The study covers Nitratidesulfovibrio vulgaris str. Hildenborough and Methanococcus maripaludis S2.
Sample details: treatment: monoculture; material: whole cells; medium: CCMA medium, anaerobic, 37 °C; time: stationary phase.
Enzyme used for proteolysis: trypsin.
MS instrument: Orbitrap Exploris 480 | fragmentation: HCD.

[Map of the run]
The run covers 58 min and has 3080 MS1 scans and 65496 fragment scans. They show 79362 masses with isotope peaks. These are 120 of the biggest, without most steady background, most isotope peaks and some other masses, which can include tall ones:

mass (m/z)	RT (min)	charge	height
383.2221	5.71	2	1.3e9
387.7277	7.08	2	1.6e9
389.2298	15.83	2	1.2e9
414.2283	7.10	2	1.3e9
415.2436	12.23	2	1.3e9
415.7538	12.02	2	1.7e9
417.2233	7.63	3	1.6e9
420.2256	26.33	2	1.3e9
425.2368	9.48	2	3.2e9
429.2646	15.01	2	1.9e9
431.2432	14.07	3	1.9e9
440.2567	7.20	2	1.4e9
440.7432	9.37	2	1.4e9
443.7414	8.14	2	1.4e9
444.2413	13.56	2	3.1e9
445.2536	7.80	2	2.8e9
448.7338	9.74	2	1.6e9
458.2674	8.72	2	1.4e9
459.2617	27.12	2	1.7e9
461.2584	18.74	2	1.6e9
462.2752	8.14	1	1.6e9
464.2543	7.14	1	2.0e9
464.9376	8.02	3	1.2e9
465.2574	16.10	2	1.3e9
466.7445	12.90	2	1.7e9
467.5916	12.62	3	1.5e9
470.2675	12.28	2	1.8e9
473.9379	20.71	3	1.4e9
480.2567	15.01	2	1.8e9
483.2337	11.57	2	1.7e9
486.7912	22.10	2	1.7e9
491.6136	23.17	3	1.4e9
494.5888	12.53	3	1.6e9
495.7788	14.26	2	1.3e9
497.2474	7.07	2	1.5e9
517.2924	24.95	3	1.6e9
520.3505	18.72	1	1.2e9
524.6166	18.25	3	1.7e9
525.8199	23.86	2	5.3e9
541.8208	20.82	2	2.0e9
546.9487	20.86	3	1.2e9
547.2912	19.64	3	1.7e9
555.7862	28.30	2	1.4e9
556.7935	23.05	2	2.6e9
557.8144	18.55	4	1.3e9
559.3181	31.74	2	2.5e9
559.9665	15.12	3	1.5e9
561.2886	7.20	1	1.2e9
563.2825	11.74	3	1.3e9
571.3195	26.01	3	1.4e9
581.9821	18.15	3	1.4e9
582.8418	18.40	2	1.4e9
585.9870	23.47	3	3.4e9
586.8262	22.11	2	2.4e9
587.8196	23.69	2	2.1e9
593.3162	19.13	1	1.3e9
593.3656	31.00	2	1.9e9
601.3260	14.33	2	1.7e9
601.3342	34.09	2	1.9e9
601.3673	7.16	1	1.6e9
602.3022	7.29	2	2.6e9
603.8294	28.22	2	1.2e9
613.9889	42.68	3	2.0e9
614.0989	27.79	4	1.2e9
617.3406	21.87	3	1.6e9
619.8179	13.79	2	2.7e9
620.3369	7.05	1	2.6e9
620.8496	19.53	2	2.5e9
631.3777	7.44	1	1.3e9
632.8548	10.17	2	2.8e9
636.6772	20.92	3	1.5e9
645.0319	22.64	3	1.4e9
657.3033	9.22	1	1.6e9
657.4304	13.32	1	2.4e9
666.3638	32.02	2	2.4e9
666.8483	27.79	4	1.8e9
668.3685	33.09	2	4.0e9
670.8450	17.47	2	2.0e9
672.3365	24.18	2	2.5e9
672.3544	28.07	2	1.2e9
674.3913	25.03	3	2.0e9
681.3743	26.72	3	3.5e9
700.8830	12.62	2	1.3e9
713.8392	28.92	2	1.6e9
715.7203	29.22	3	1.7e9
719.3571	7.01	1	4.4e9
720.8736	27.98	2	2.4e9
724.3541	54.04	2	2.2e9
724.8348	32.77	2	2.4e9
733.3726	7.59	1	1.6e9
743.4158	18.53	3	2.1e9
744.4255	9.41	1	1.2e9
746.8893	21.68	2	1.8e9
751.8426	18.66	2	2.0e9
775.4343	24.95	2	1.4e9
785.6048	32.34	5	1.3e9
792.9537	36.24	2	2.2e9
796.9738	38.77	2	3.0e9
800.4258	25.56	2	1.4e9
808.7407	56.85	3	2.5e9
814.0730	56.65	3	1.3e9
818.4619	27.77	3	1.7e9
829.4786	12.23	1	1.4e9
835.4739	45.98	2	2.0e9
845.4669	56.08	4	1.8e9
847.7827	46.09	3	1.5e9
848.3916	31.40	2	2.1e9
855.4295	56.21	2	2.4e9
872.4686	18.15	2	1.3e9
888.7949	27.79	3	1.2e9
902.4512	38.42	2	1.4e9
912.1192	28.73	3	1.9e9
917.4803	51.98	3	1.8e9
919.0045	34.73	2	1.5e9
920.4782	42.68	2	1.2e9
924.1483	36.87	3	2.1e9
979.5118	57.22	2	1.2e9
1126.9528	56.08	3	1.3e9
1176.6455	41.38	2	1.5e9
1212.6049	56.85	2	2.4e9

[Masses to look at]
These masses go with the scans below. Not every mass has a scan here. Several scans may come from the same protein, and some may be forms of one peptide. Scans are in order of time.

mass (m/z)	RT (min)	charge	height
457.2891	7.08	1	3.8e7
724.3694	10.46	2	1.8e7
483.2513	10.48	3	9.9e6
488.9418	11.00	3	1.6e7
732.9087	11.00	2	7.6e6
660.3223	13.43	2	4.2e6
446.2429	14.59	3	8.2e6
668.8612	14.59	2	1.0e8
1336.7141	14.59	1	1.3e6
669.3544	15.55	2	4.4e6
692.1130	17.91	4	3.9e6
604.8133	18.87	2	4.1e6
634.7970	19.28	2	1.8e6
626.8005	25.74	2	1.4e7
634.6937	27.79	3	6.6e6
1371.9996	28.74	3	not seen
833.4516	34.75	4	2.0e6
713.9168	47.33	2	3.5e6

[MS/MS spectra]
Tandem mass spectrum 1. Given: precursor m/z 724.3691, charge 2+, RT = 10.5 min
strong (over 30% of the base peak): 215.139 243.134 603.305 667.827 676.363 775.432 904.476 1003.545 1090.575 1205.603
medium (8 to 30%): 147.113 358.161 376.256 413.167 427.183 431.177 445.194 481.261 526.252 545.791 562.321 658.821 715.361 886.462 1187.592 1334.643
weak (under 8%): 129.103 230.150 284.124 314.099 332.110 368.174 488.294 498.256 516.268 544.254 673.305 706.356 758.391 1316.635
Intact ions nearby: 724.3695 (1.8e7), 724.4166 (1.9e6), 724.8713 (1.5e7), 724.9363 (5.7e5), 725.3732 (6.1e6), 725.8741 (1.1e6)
Peak identities: 147.113 = y1; 376.256 = y3; 562.321 = y5; 676.363 = y6; 775.432 = y7; 904.476 = y8; 1003.545 = y9; 1090.575 = y10; 545.791 = y10²⁺; 1205.603 = y11; 603.305 = y11²⁺; 1334.643 = y12; 667.827 = y12²⁺; 243.134 = b2; 358.161 = b3; 445.194 = b4; 673.305 = b6; 129.103 = y1-H2O; 886.462 = y8-H2O; 1187.592 = y11-H2O; 1316.635 = y12-H2O; 658.821 = y12-H2O²⁺; 427.183 = b4-H2O; 526.252 = b5-H2O; 215.139 = a2; 715.361 = parent-H2O²⁺; 230.150 = int TK; 314.099 = int EDS-H2O; 332.110 = int EDS; 431.177 = int EDSV
Likeliest peptide: IEDSVEVNGETKK (0.99)
From: Phosphoribosylformylglycinamidine cyclo-ligase (purM, Q6LXU3)

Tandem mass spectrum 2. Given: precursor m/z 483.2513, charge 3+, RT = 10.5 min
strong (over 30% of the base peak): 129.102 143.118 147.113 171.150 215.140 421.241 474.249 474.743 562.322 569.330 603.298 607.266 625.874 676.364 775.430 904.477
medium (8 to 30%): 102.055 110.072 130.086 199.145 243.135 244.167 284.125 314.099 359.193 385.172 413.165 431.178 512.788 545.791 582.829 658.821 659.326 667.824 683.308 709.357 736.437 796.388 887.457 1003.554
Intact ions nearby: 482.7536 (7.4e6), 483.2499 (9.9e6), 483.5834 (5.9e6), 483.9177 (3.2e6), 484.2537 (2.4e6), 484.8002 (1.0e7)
Same neutral mass as scan 1, in a different charge state and at about the same time. Recurring here: scan 1's y5, y6, y7, y8, y9, y10²⁺, y11²⁺ and y12²⁺.
Peak identities: 147.113 = y1; 562.322 = y5; 676.364 = y6; 775.430 = y7; 904.477 = y8; 1003.554 = y9; 545.791 = y10²⁺; 603.298 = y11²⁺; 667.824 = y12²⁺; 243.135 = b2; 129.102 = y1-H2O; 130.086 = y1-NH3; 659.326 = y6-NH3; 887.457 = y8-NH3; 658.821 = y12-H2O²⁺; 215.140 = a2; 359.193 = int ETK; 431.178 = int EDSV; 102.055 = immonium E
Likeliest peptide: IEDSVEVNGETKK (0.99)
From: Phosphoribosylformylglycinamidine cyclo-ligase (purM, Q6LXU3)

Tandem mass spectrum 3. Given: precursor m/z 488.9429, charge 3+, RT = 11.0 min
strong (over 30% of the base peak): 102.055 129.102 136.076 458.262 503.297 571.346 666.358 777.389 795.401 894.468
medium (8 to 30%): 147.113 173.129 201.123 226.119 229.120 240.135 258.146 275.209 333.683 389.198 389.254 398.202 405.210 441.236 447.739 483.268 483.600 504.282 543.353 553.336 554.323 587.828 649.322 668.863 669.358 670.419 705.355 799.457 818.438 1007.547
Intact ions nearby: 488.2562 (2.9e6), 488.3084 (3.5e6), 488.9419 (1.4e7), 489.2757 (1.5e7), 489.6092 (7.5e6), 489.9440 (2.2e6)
Peak identities: 147.113 = y1; 275.209 = y2; 389.254 = y3; 503.297 = y4; 666.358 = y5; 333.683 = y5²⁺; 795.401 = y6; 398.202 = y6²⁺; 894.468 = y7; 447.739 = y7²⁺; 1007.547 = y8; 504.282 = y8²⁺; 668.863 = y11²⁺; 258.146 = b2; 458.262 = b4; 571.346 = b5; 670.419 = b6; 799.457 = b7; 129.102 = y1-H2O; 649.322 = y5-NH3; 777.389 = y6-H2O; 389.198 = y6-H2O²⁺; 240.135 = b2-H2O; 441.236 = b4-NH3; 553.336 = b5-H2O; 554.323 = b5-NH3; 543.353 = a5; 483.268 = parent-NH3³⁺; 173.129 = int TV-CO; 201.123 = int TV; 229.120 = int VE; 102.055 = immonium E; 136.076 = immonium Y; 483.600 = parent-NH3³⁺+i
Likeliest peptide: KETVLVEYNNKK (0.99)
From: Phosphoribosylformylglycinamidine cyclo-ligase (purM, Q6LXU3)

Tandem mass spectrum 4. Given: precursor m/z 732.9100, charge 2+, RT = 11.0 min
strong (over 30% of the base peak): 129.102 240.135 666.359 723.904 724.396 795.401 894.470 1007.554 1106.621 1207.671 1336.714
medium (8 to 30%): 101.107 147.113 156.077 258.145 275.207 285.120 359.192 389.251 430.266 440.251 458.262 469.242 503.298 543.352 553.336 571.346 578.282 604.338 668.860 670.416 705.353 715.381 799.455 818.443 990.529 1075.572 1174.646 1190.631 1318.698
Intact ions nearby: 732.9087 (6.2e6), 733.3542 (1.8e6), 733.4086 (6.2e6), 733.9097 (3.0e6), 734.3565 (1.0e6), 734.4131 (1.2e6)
Same neutral mass as scan 3, at another charge and at about the same time. The peaks in common include that scan's y2, y3, y4, y5, y6, y7, y8 and y11²⁺.
Peak identities: 147.113 = y1; 275.207 = y2; 389.251 = y3; 503.298 = y4; 666.359 = y5; 795.401 = y6; 894.470 = y7; 1007.554 = y8; 1106.621 = y9; 1207.671 = y10; 604.338 = y10²⁺; 1336.714 = y11; 668.860 = y11²⁺; 258.145 = b2; 359.192 = b3; 458.262 = b4; 571.346 = b5; 670.416 = b6; 799.455 = b7; 1318.698 = b11; 129.102 = y1-H2O; 990.529 = y8-NH3; 240.135 = b2-H2O; 440.251 = b4-H2O; 553.336 = b5-H2O; 101.107 = a1; 430.266 = a4; 543.352 = a5; 723.904 = parent-H2O²⁺; 724.396 = parent-NH3²⁺
Likeliest peptide: KETVLVEYNNKK (0.99)
From: Phosphoribosylformylglycinamidine cyclo-ligase (purM, Q6LXU3)

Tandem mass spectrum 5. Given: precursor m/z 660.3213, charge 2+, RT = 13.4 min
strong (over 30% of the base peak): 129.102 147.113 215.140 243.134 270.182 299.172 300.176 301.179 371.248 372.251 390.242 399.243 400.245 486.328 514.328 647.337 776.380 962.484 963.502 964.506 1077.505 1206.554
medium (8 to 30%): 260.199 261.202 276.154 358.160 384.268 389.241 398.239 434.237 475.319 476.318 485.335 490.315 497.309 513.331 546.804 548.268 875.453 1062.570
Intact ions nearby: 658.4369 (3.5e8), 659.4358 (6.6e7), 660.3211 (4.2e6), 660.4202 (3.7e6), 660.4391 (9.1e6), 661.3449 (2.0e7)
Against scan 1, this peptide measures about 128.10 Da lighter. The peaks in common include that scan's b2, b3 and y1. Moved by the same mass: scan 1's y6 to 548.268 (y5 here), y7 to 647.337 (y6 here), y8 to 776.380 (y7 here), y9 to 875.453 (y8 here), y10 to 962.484 (y9 here).
Peak identities: 147.113 = y1; 548.268 = y5; 647.337 = y6; 776.380 = y7; 875.453 = y8; 962.484 = y9; 1077.505 = y10; 1206.554 = y11; 243.134 = b2; 358.160 = b3; 129.102 = y1-H2O; 215.140 = a2
Likeliest peptide: IEDSVEVNGETK (0.99)
From: Phosphoribosylformylglycinamidine cyclo-ligase (purM, Q6LXU3)

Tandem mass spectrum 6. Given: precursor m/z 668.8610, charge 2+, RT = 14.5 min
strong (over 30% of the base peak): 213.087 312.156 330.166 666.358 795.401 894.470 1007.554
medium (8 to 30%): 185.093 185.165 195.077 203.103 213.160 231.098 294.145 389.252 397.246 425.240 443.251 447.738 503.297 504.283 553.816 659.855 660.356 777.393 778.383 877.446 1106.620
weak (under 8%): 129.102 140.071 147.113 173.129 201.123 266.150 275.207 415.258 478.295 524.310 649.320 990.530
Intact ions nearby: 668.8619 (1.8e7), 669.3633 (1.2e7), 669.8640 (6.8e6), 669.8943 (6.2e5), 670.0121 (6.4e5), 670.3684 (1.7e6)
Against scan 4, the neutral mass is about 128.10 Da lighter. Recurring here: scan 4's y2, y3, y4, y5, y6, y7, y8 and y9. Shifted by that mass: scan 4's b3 to 231.098 (b2 here), b4 to 330.166 (b3 here), b5 to 443.251 (b4 here).
Peak identities: 147.113 = y1; 275.207 = y2; 389.252 = y3; 503.297 = y4; 666.358 = y5; 795.401 = y6; 894.470 = y7; 447.738 = y7²⁺; 1007.554 = y8; 504.283 = y8²⁺; 1106.620 = y9; 553.816 = y9²⁺; 231.098 = b2; 330.166 = b3; 443.251 = b4; 129.102 = y1-H2O; 777.393 = y6-H2O; 877.446 = y7-NH3; 990.530 = y8-NH3; 213.087 = b2-H2O; 312.156 = b3-H2O; 425.240 = b4-H2O; 524.310 = b5-H2O; 203.103 = a2; 415.258 = a4; 659.855 = parent-H2O²⁺; 173.129 = int TV-CO; 185.165 = int VL-CO; 201.123 = int TV; 213.160 = int VL; 660.356 = parent-H2O²⁺+i
Likeliest peptide: ETVLVEYNNKK (0.99)
From: Phosphoribosylformylglycinamidine cyclo-ligase (purM, Q6LXU3)

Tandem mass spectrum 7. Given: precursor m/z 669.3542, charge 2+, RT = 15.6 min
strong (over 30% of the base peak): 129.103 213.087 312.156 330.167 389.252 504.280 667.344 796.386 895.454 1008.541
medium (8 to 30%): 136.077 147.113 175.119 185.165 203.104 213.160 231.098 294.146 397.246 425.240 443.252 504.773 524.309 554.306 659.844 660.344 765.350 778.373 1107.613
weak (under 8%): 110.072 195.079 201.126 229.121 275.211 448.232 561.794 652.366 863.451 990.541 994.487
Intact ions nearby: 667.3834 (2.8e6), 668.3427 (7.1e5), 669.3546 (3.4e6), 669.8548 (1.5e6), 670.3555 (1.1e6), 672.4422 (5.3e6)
Compared with scan 6, the neutral mass is about 0.99 Da heavier. Shared peaks include scan 6's b2, b3, b4, y1, y2 and y3. Moved by the same mass, divided by the ion's charge: scan 6's y4 to 504.280, y5 to 667.344, y6 to 796.386, y7 to 895.454, y7²⁺ to 448.232.
Peak identities: 147.113 = y1; 275.211 = y2; 389.252 = y3; 504.280 = y4; 667.344 = y5; 796.386 = y6; 895.454 = y7; 448.232 = y7²⁺; 1008.541 = y8; 504.773 = y8²⁺; 1107.613 = y9; 554.306 = y9²⁺; 231.098 = b2; 330.167 = b3; 443.252 = b4; 129.103 = y1-H2O; 778.373 = y6-H2O; 213.087 = b2-H2O; 312.156 = b3-H2O; 425.240 = b4-H2O; 524.309 = b5-H2O; 203.104 = a2; 660.344 = parent-H2O²⁺; 185.165 = int VL-CO; 201.126 = int TV; 213.160 = int VL; 229.121 = int VE; 136.077 = immonium Y
Likeliest peptide: ETVLVEYN(deam)NKK (0.98)
From: Phosphoribosylformylglycinamidine cyclo-ligase (purM, Q6LXU3)

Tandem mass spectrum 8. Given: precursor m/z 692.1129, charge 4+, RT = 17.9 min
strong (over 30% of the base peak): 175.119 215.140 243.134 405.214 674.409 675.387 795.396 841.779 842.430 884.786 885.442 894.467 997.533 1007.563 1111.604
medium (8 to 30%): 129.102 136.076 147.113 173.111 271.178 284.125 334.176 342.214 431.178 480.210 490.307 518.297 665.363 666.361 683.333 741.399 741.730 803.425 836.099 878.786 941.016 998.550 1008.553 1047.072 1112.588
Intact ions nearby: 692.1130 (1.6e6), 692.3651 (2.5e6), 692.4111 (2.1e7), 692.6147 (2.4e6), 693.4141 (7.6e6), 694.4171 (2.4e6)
Against scan 3, this peptide measures about 1300.62 Da heavier. Shared peaks include that scan's y1, y5, y6, y7 and y8.
Peak identities: 147.113 = y1; 666.361 = y5; 795.396 = y6; 894.467 = y7; 1007.563 = y8; 997.533 = y17²⁺; 665.363 = y17³⁺; 1047.072 = y18²⁺; 1111.604 = y19²⁺; 741.399 = y19³⁺; 803.425 = y21³⁺; 841.779 = y22³⁺; 884.786 = y23³⁺; 243.134 = b2; 129.102 = y1-H2O; 215.140 = a2; 431.178 = int EDSV; 136.076 = immonium Y; 741.730 = y19³⁺+i
Likeliest peptide: IEDSVEVNGETKKETVLVEYNNKK (0.90)
From: Phosphoribosylformylglycinamidine cyclo-ligase (purM, Q6LXU3)

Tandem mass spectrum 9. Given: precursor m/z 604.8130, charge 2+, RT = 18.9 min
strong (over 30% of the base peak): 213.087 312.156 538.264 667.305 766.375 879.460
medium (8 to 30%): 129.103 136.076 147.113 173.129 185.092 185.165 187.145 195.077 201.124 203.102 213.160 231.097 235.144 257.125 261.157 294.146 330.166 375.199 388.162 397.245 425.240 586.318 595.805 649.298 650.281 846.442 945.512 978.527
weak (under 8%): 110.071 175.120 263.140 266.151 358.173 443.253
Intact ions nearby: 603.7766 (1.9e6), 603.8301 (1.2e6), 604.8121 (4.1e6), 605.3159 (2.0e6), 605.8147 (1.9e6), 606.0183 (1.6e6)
Against scan 6, this peptide measures about 128.10 Da lighter. Recurring here: scan 6's b2, b3, b4 and y1. Shifted by that mass: scan 6's y3 to 261.157 (y2 here), y4 to 375.199 (y3 here), y5 to 538.264 (y4 here), y6 to 667.305 (y5 here), y7 to 766.375 (y6 here).
Peak identities: 147.113 = y1; 261.157 = y2; 375.199 = y3; 538.264 = y4; 667.305 = y5; 766.375 = y6; 879.460 = y7; 978.527 = y8; 231.097 = b2; 330.166 = b3; 443.253 = b4; 129.103 = y1-H2O; 358.173 = y3-NH3; 649.298 = y5-H2O; 650.281 = y5-NH3; 213.087 = b2-H2O; 312.156 = b3-H2O; 425.240 = b4-H2O; 203.102 = a2; 595.805 = parent-H2O²⁺; 173.129 = int TV-CO; 185.165 = int VL-CO; 201.124 = int TV; 213.160 = int VL; 136.076 = immonium Y
Likeliest peptide: ETVLVEYNNK (0.99)
From: Phosphoribosylformylglycinamidine cyclo-ligase (purM, Q6LXU3)

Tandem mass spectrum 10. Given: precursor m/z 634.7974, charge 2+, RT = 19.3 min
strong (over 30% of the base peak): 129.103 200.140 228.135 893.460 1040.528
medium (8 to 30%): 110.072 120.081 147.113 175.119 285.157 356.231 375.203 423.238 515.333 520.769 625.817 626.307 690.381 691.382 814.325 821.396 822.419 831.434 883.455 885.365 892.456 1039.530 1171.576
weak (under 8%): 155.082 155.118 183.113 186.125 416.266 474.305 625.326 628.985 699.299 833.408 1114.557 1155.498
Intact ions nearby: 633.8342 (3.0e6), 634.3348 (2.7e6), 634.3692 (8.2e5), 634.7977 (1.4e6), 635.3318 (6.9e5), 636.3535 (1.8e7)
Peak identities: 147.113 = y1; 699.299 = y5; 814.325 = y6; 885.365 = y7; 1155.498 = y10; 285.157 = b3; 129.103 = y1-H2O; 120.081 = immonium F
Likeliest peptide: LGNVADEEM(ox)FK (0.90)
From: Phosphoribosylformylglycinamidine cyclo-ligase (purM, Q6LXU3)
Probably co-isolated: NIFAMSEAQKK (2+, m/z 633.83): 228.135 = b2; 375.203 = b3; 474.305 = y4; 690.381 = y6; 892.456 = y8; 1039.530 = y9

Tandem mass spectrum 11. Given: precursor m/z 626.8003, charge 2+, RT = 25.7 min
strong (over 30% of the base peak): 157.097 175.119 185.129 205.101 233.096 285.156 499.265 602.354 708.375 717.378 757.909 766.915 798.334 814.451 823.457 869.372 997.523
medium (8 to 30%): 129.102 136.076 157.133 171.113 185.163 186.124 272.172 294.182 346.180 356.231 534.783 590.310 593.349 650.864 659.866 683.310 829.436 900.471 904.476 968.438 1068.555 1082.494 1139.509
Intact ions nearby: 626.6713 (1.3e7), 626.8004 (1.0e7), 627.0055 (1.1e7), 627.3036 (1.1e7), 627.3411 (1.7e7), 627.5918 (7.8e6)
Relative to scan 10, this peptide measures about 15.99 Da lighter. Recurring here: that scan's b3. Shifted by that mass: scan 10's y5 to 683.310, y6 to 798.334, y7 to 869.372, y10 to 1139.509.
Peak identities: 294.182 = y2; 683.310 = y5; 798.334 = y6; 869.372 = y7; 968.438 = y8; 1082.494 = y9; 1139.509 = y10; 171.113 = b2; 285.156 = b3; 129.102 = y1-H2O
Likeliest peptide: LGNVADEEMFK (0.99)
From: Phosphoribosylformylglycinamidine cyclo-ligase (purM, Q6LXU3)

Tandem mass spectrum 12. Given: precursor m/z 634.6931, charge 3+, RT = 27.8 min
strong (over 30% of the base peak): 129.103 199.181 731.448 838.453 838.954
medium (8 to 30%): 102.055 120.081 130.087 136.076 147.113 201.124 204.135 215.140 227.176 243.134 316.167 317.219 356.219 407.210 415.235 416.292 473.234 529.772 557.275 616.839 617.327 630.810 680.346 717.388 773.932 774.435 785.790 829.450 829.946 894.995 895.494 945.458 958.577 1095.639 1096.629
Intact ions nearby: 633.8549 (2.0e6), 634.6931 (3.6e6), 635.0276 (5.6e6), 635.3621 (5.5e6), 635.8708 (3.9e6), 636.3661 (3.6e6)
Peak identities: 147.113 = y1; 204.135 = y2; 317.219 = y3; 416.292 = y4; 731.448 = y7; 958.577 = y9; 1095.639 = y10; 717.388 = y13²⁺; 773.932 = y14²⁺; 838.453 = y15²⁺; 894.995 = y16²⁺; 227.176 = b2; 356.219 = b3; 529.772 = b9²⁺; 129.103 = y1-H2O; 130.087 = y1-NH3; 829.450 = y15-H2O²⁺; 829.946 = y15-NH3²⁺; 199.181 = a2; 201.124 = int IS; 215.140 = int IE-CO; 243.134 = int IE; 316.167 = int PAF; 415.235 = int PAFV; 102.055 = immonium E; 120.081 = immonium F; 774.435 = y14²⁺+i; 838.954 = y15²⁺+i; 895.494 = y16²⁺+i
Likeliest peptide: IIEISNHHNIPAFVIGK (0.99)
From: Phosphoribosylformylglycinamidine cyclo-ligase (purM, Q6LXU3)

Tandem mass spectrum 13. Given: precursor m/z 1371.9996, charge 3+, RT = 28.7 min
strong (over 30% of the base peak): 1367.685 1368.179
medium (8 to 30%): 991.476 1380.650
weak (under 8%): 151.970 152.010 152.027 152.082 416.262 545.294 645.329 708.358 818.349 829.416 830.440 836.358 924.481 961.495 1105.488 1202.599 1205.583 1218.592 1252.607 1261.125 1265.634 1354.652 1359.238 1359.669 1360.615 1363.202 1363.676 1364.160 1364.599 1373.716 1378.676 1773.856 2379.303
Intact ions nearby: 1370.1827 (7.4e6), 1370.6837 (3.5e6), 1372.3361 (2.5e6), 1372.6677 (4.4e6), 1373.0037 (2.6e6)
Peak identities: no ion series assigned
Likeliest peptide: no peptide assigned

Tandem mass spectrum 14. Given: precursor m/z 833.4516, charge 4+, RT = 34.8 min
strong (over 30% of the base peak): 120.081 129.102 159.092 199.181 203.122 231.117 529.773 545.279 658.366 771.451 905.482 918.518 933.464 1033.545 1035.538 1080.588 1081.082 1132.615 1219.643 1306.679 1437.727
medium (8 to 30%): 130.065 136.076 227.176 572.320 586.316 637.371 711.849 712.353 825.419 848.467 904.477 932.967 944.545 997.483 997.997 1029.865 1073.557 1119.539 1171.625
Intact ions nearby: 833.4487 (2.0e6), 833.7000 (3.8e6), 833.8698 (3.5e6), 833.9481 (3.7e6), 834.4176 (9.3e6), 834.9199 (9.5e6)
Peak identities: 904.477 = y8; 1080.588 = y20²⁺; 1035.538 = y28³⁺; 227.176 = b2; 529.773 = b9²⁺; 1171.625 = b10; 586.316 = b10²⁺; 129.102 = y1-H2O; 1073.557 = y10-NH3; 199.181 = a2; 120.081 = immonium F; 1081.082 = y20²⁺+i
Likeliest peptide: IIEISNHHNIPAFVIGKIEDSVEVNGETKK (0.60)
From: Phosphoribosylformylglycinamidine cyclo-ligase (purM, Q6LXU3), if the peptide is right
Probably co-isolated: VMMSSVDFIINQQR (2+, m/z 834.42): 231.117 = b2; 545.279 = y4; 658.366 = y5; 771.451 = y6; 918.518 = y7; 1033.545 = y8; 1132.615 = y9; 1219.643 = y10; 1306.679 = y11; 1437.727 = y12

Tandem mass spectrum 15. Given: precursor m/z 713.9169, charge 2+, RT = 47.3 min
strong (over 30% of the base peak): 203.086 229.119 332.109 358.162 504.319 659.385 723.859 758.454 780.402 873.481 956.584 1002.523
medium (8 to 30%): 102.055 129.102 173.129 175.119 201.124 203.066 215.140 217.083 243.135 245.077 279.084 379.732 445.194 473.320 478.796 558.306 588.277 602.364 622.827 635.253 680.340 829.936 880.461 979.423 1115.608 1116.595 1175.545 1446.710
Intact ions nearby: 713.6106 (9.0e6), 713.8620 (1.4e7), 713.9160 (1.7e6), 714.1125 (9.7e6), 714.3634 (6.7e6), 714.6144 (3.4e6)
Peak identities: 504.319 = y4; 956.584 = y8; 478.796 = y8²⁺; 229.119 = b2; 358.162 = b3; 129.102 = y1-H2O; 201.124 = a2; 102.055 = immonium E
Likeliest peptide: IDELPEILPIFK (0.90)
From: Phosphoribosylformylglycinamidine cyclo-ligase (purM, Q6LXU3)
Probably co-isolated: M(ox)MENLKSEITVLSDELEDVGEGLKR (4+, m/z 713.61): 175.119 = y1; 279.084 = b2; 473.320 = y4; 602.364 = y5; 635.253 = b5; 659.385 = y6; 758.454 = y7; 873.481 = y8; 979.423 = b8; 1002.523 = y9; 1115.608 = y10; 1446.710 = y13

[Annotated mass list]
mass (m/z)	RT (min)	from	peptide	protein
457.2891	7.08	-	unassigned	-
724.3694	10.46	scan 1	IEDSVEVNGETKK	purM
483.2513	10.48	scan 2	IEDSVEVNGETKK	purM
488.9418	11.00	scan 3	KETVLVEYNNKK	purM
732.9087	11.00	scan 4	KETVLVEYNNKK	purM
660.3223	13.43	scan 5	IEDSVEVNGETK	purM
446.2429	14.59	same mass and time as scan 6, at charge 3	ETVLVEYNNKK	purM
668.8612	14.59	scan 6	ETVLVEYNNKK	purM
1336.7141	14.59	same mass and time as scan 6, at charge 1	ETVLVEYNNKK	purM
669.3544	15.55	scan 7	ETVLVEYN(deam)NKK	purM
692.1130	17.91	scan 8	IEDSVEVNGETKKETVLVEYNNKK	purM
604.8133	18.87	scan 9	ETVLVEYNNK	purM
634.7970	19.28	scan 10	LGNVADEEM(ox)FK	purM
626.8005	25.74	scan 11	LGNVADEEMFK	purM
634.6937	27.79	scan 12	IIEISNHHNIPAFVIGK	purM
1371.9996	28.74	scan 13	unassigned	-
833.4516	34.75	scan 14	IIEISNHHNIPAFVIGKIEDSVEVNGETKK (uncertain)	purM, if the peptide is right
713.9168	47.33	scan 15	IDELPEILPIFK	purM

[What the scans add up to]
- Scans 1, 2, 3, 4, 5, 6, 7, 8, 9, 10, 11, 12 and 15: 9 peptides of Phosphoribosylformylglycinamidine cyclo-ligase (purM, Q6LXU3). These scans cover residues 259-270, 275-285 and 305-345 of its 349 residues. Scan 14 may belong here too.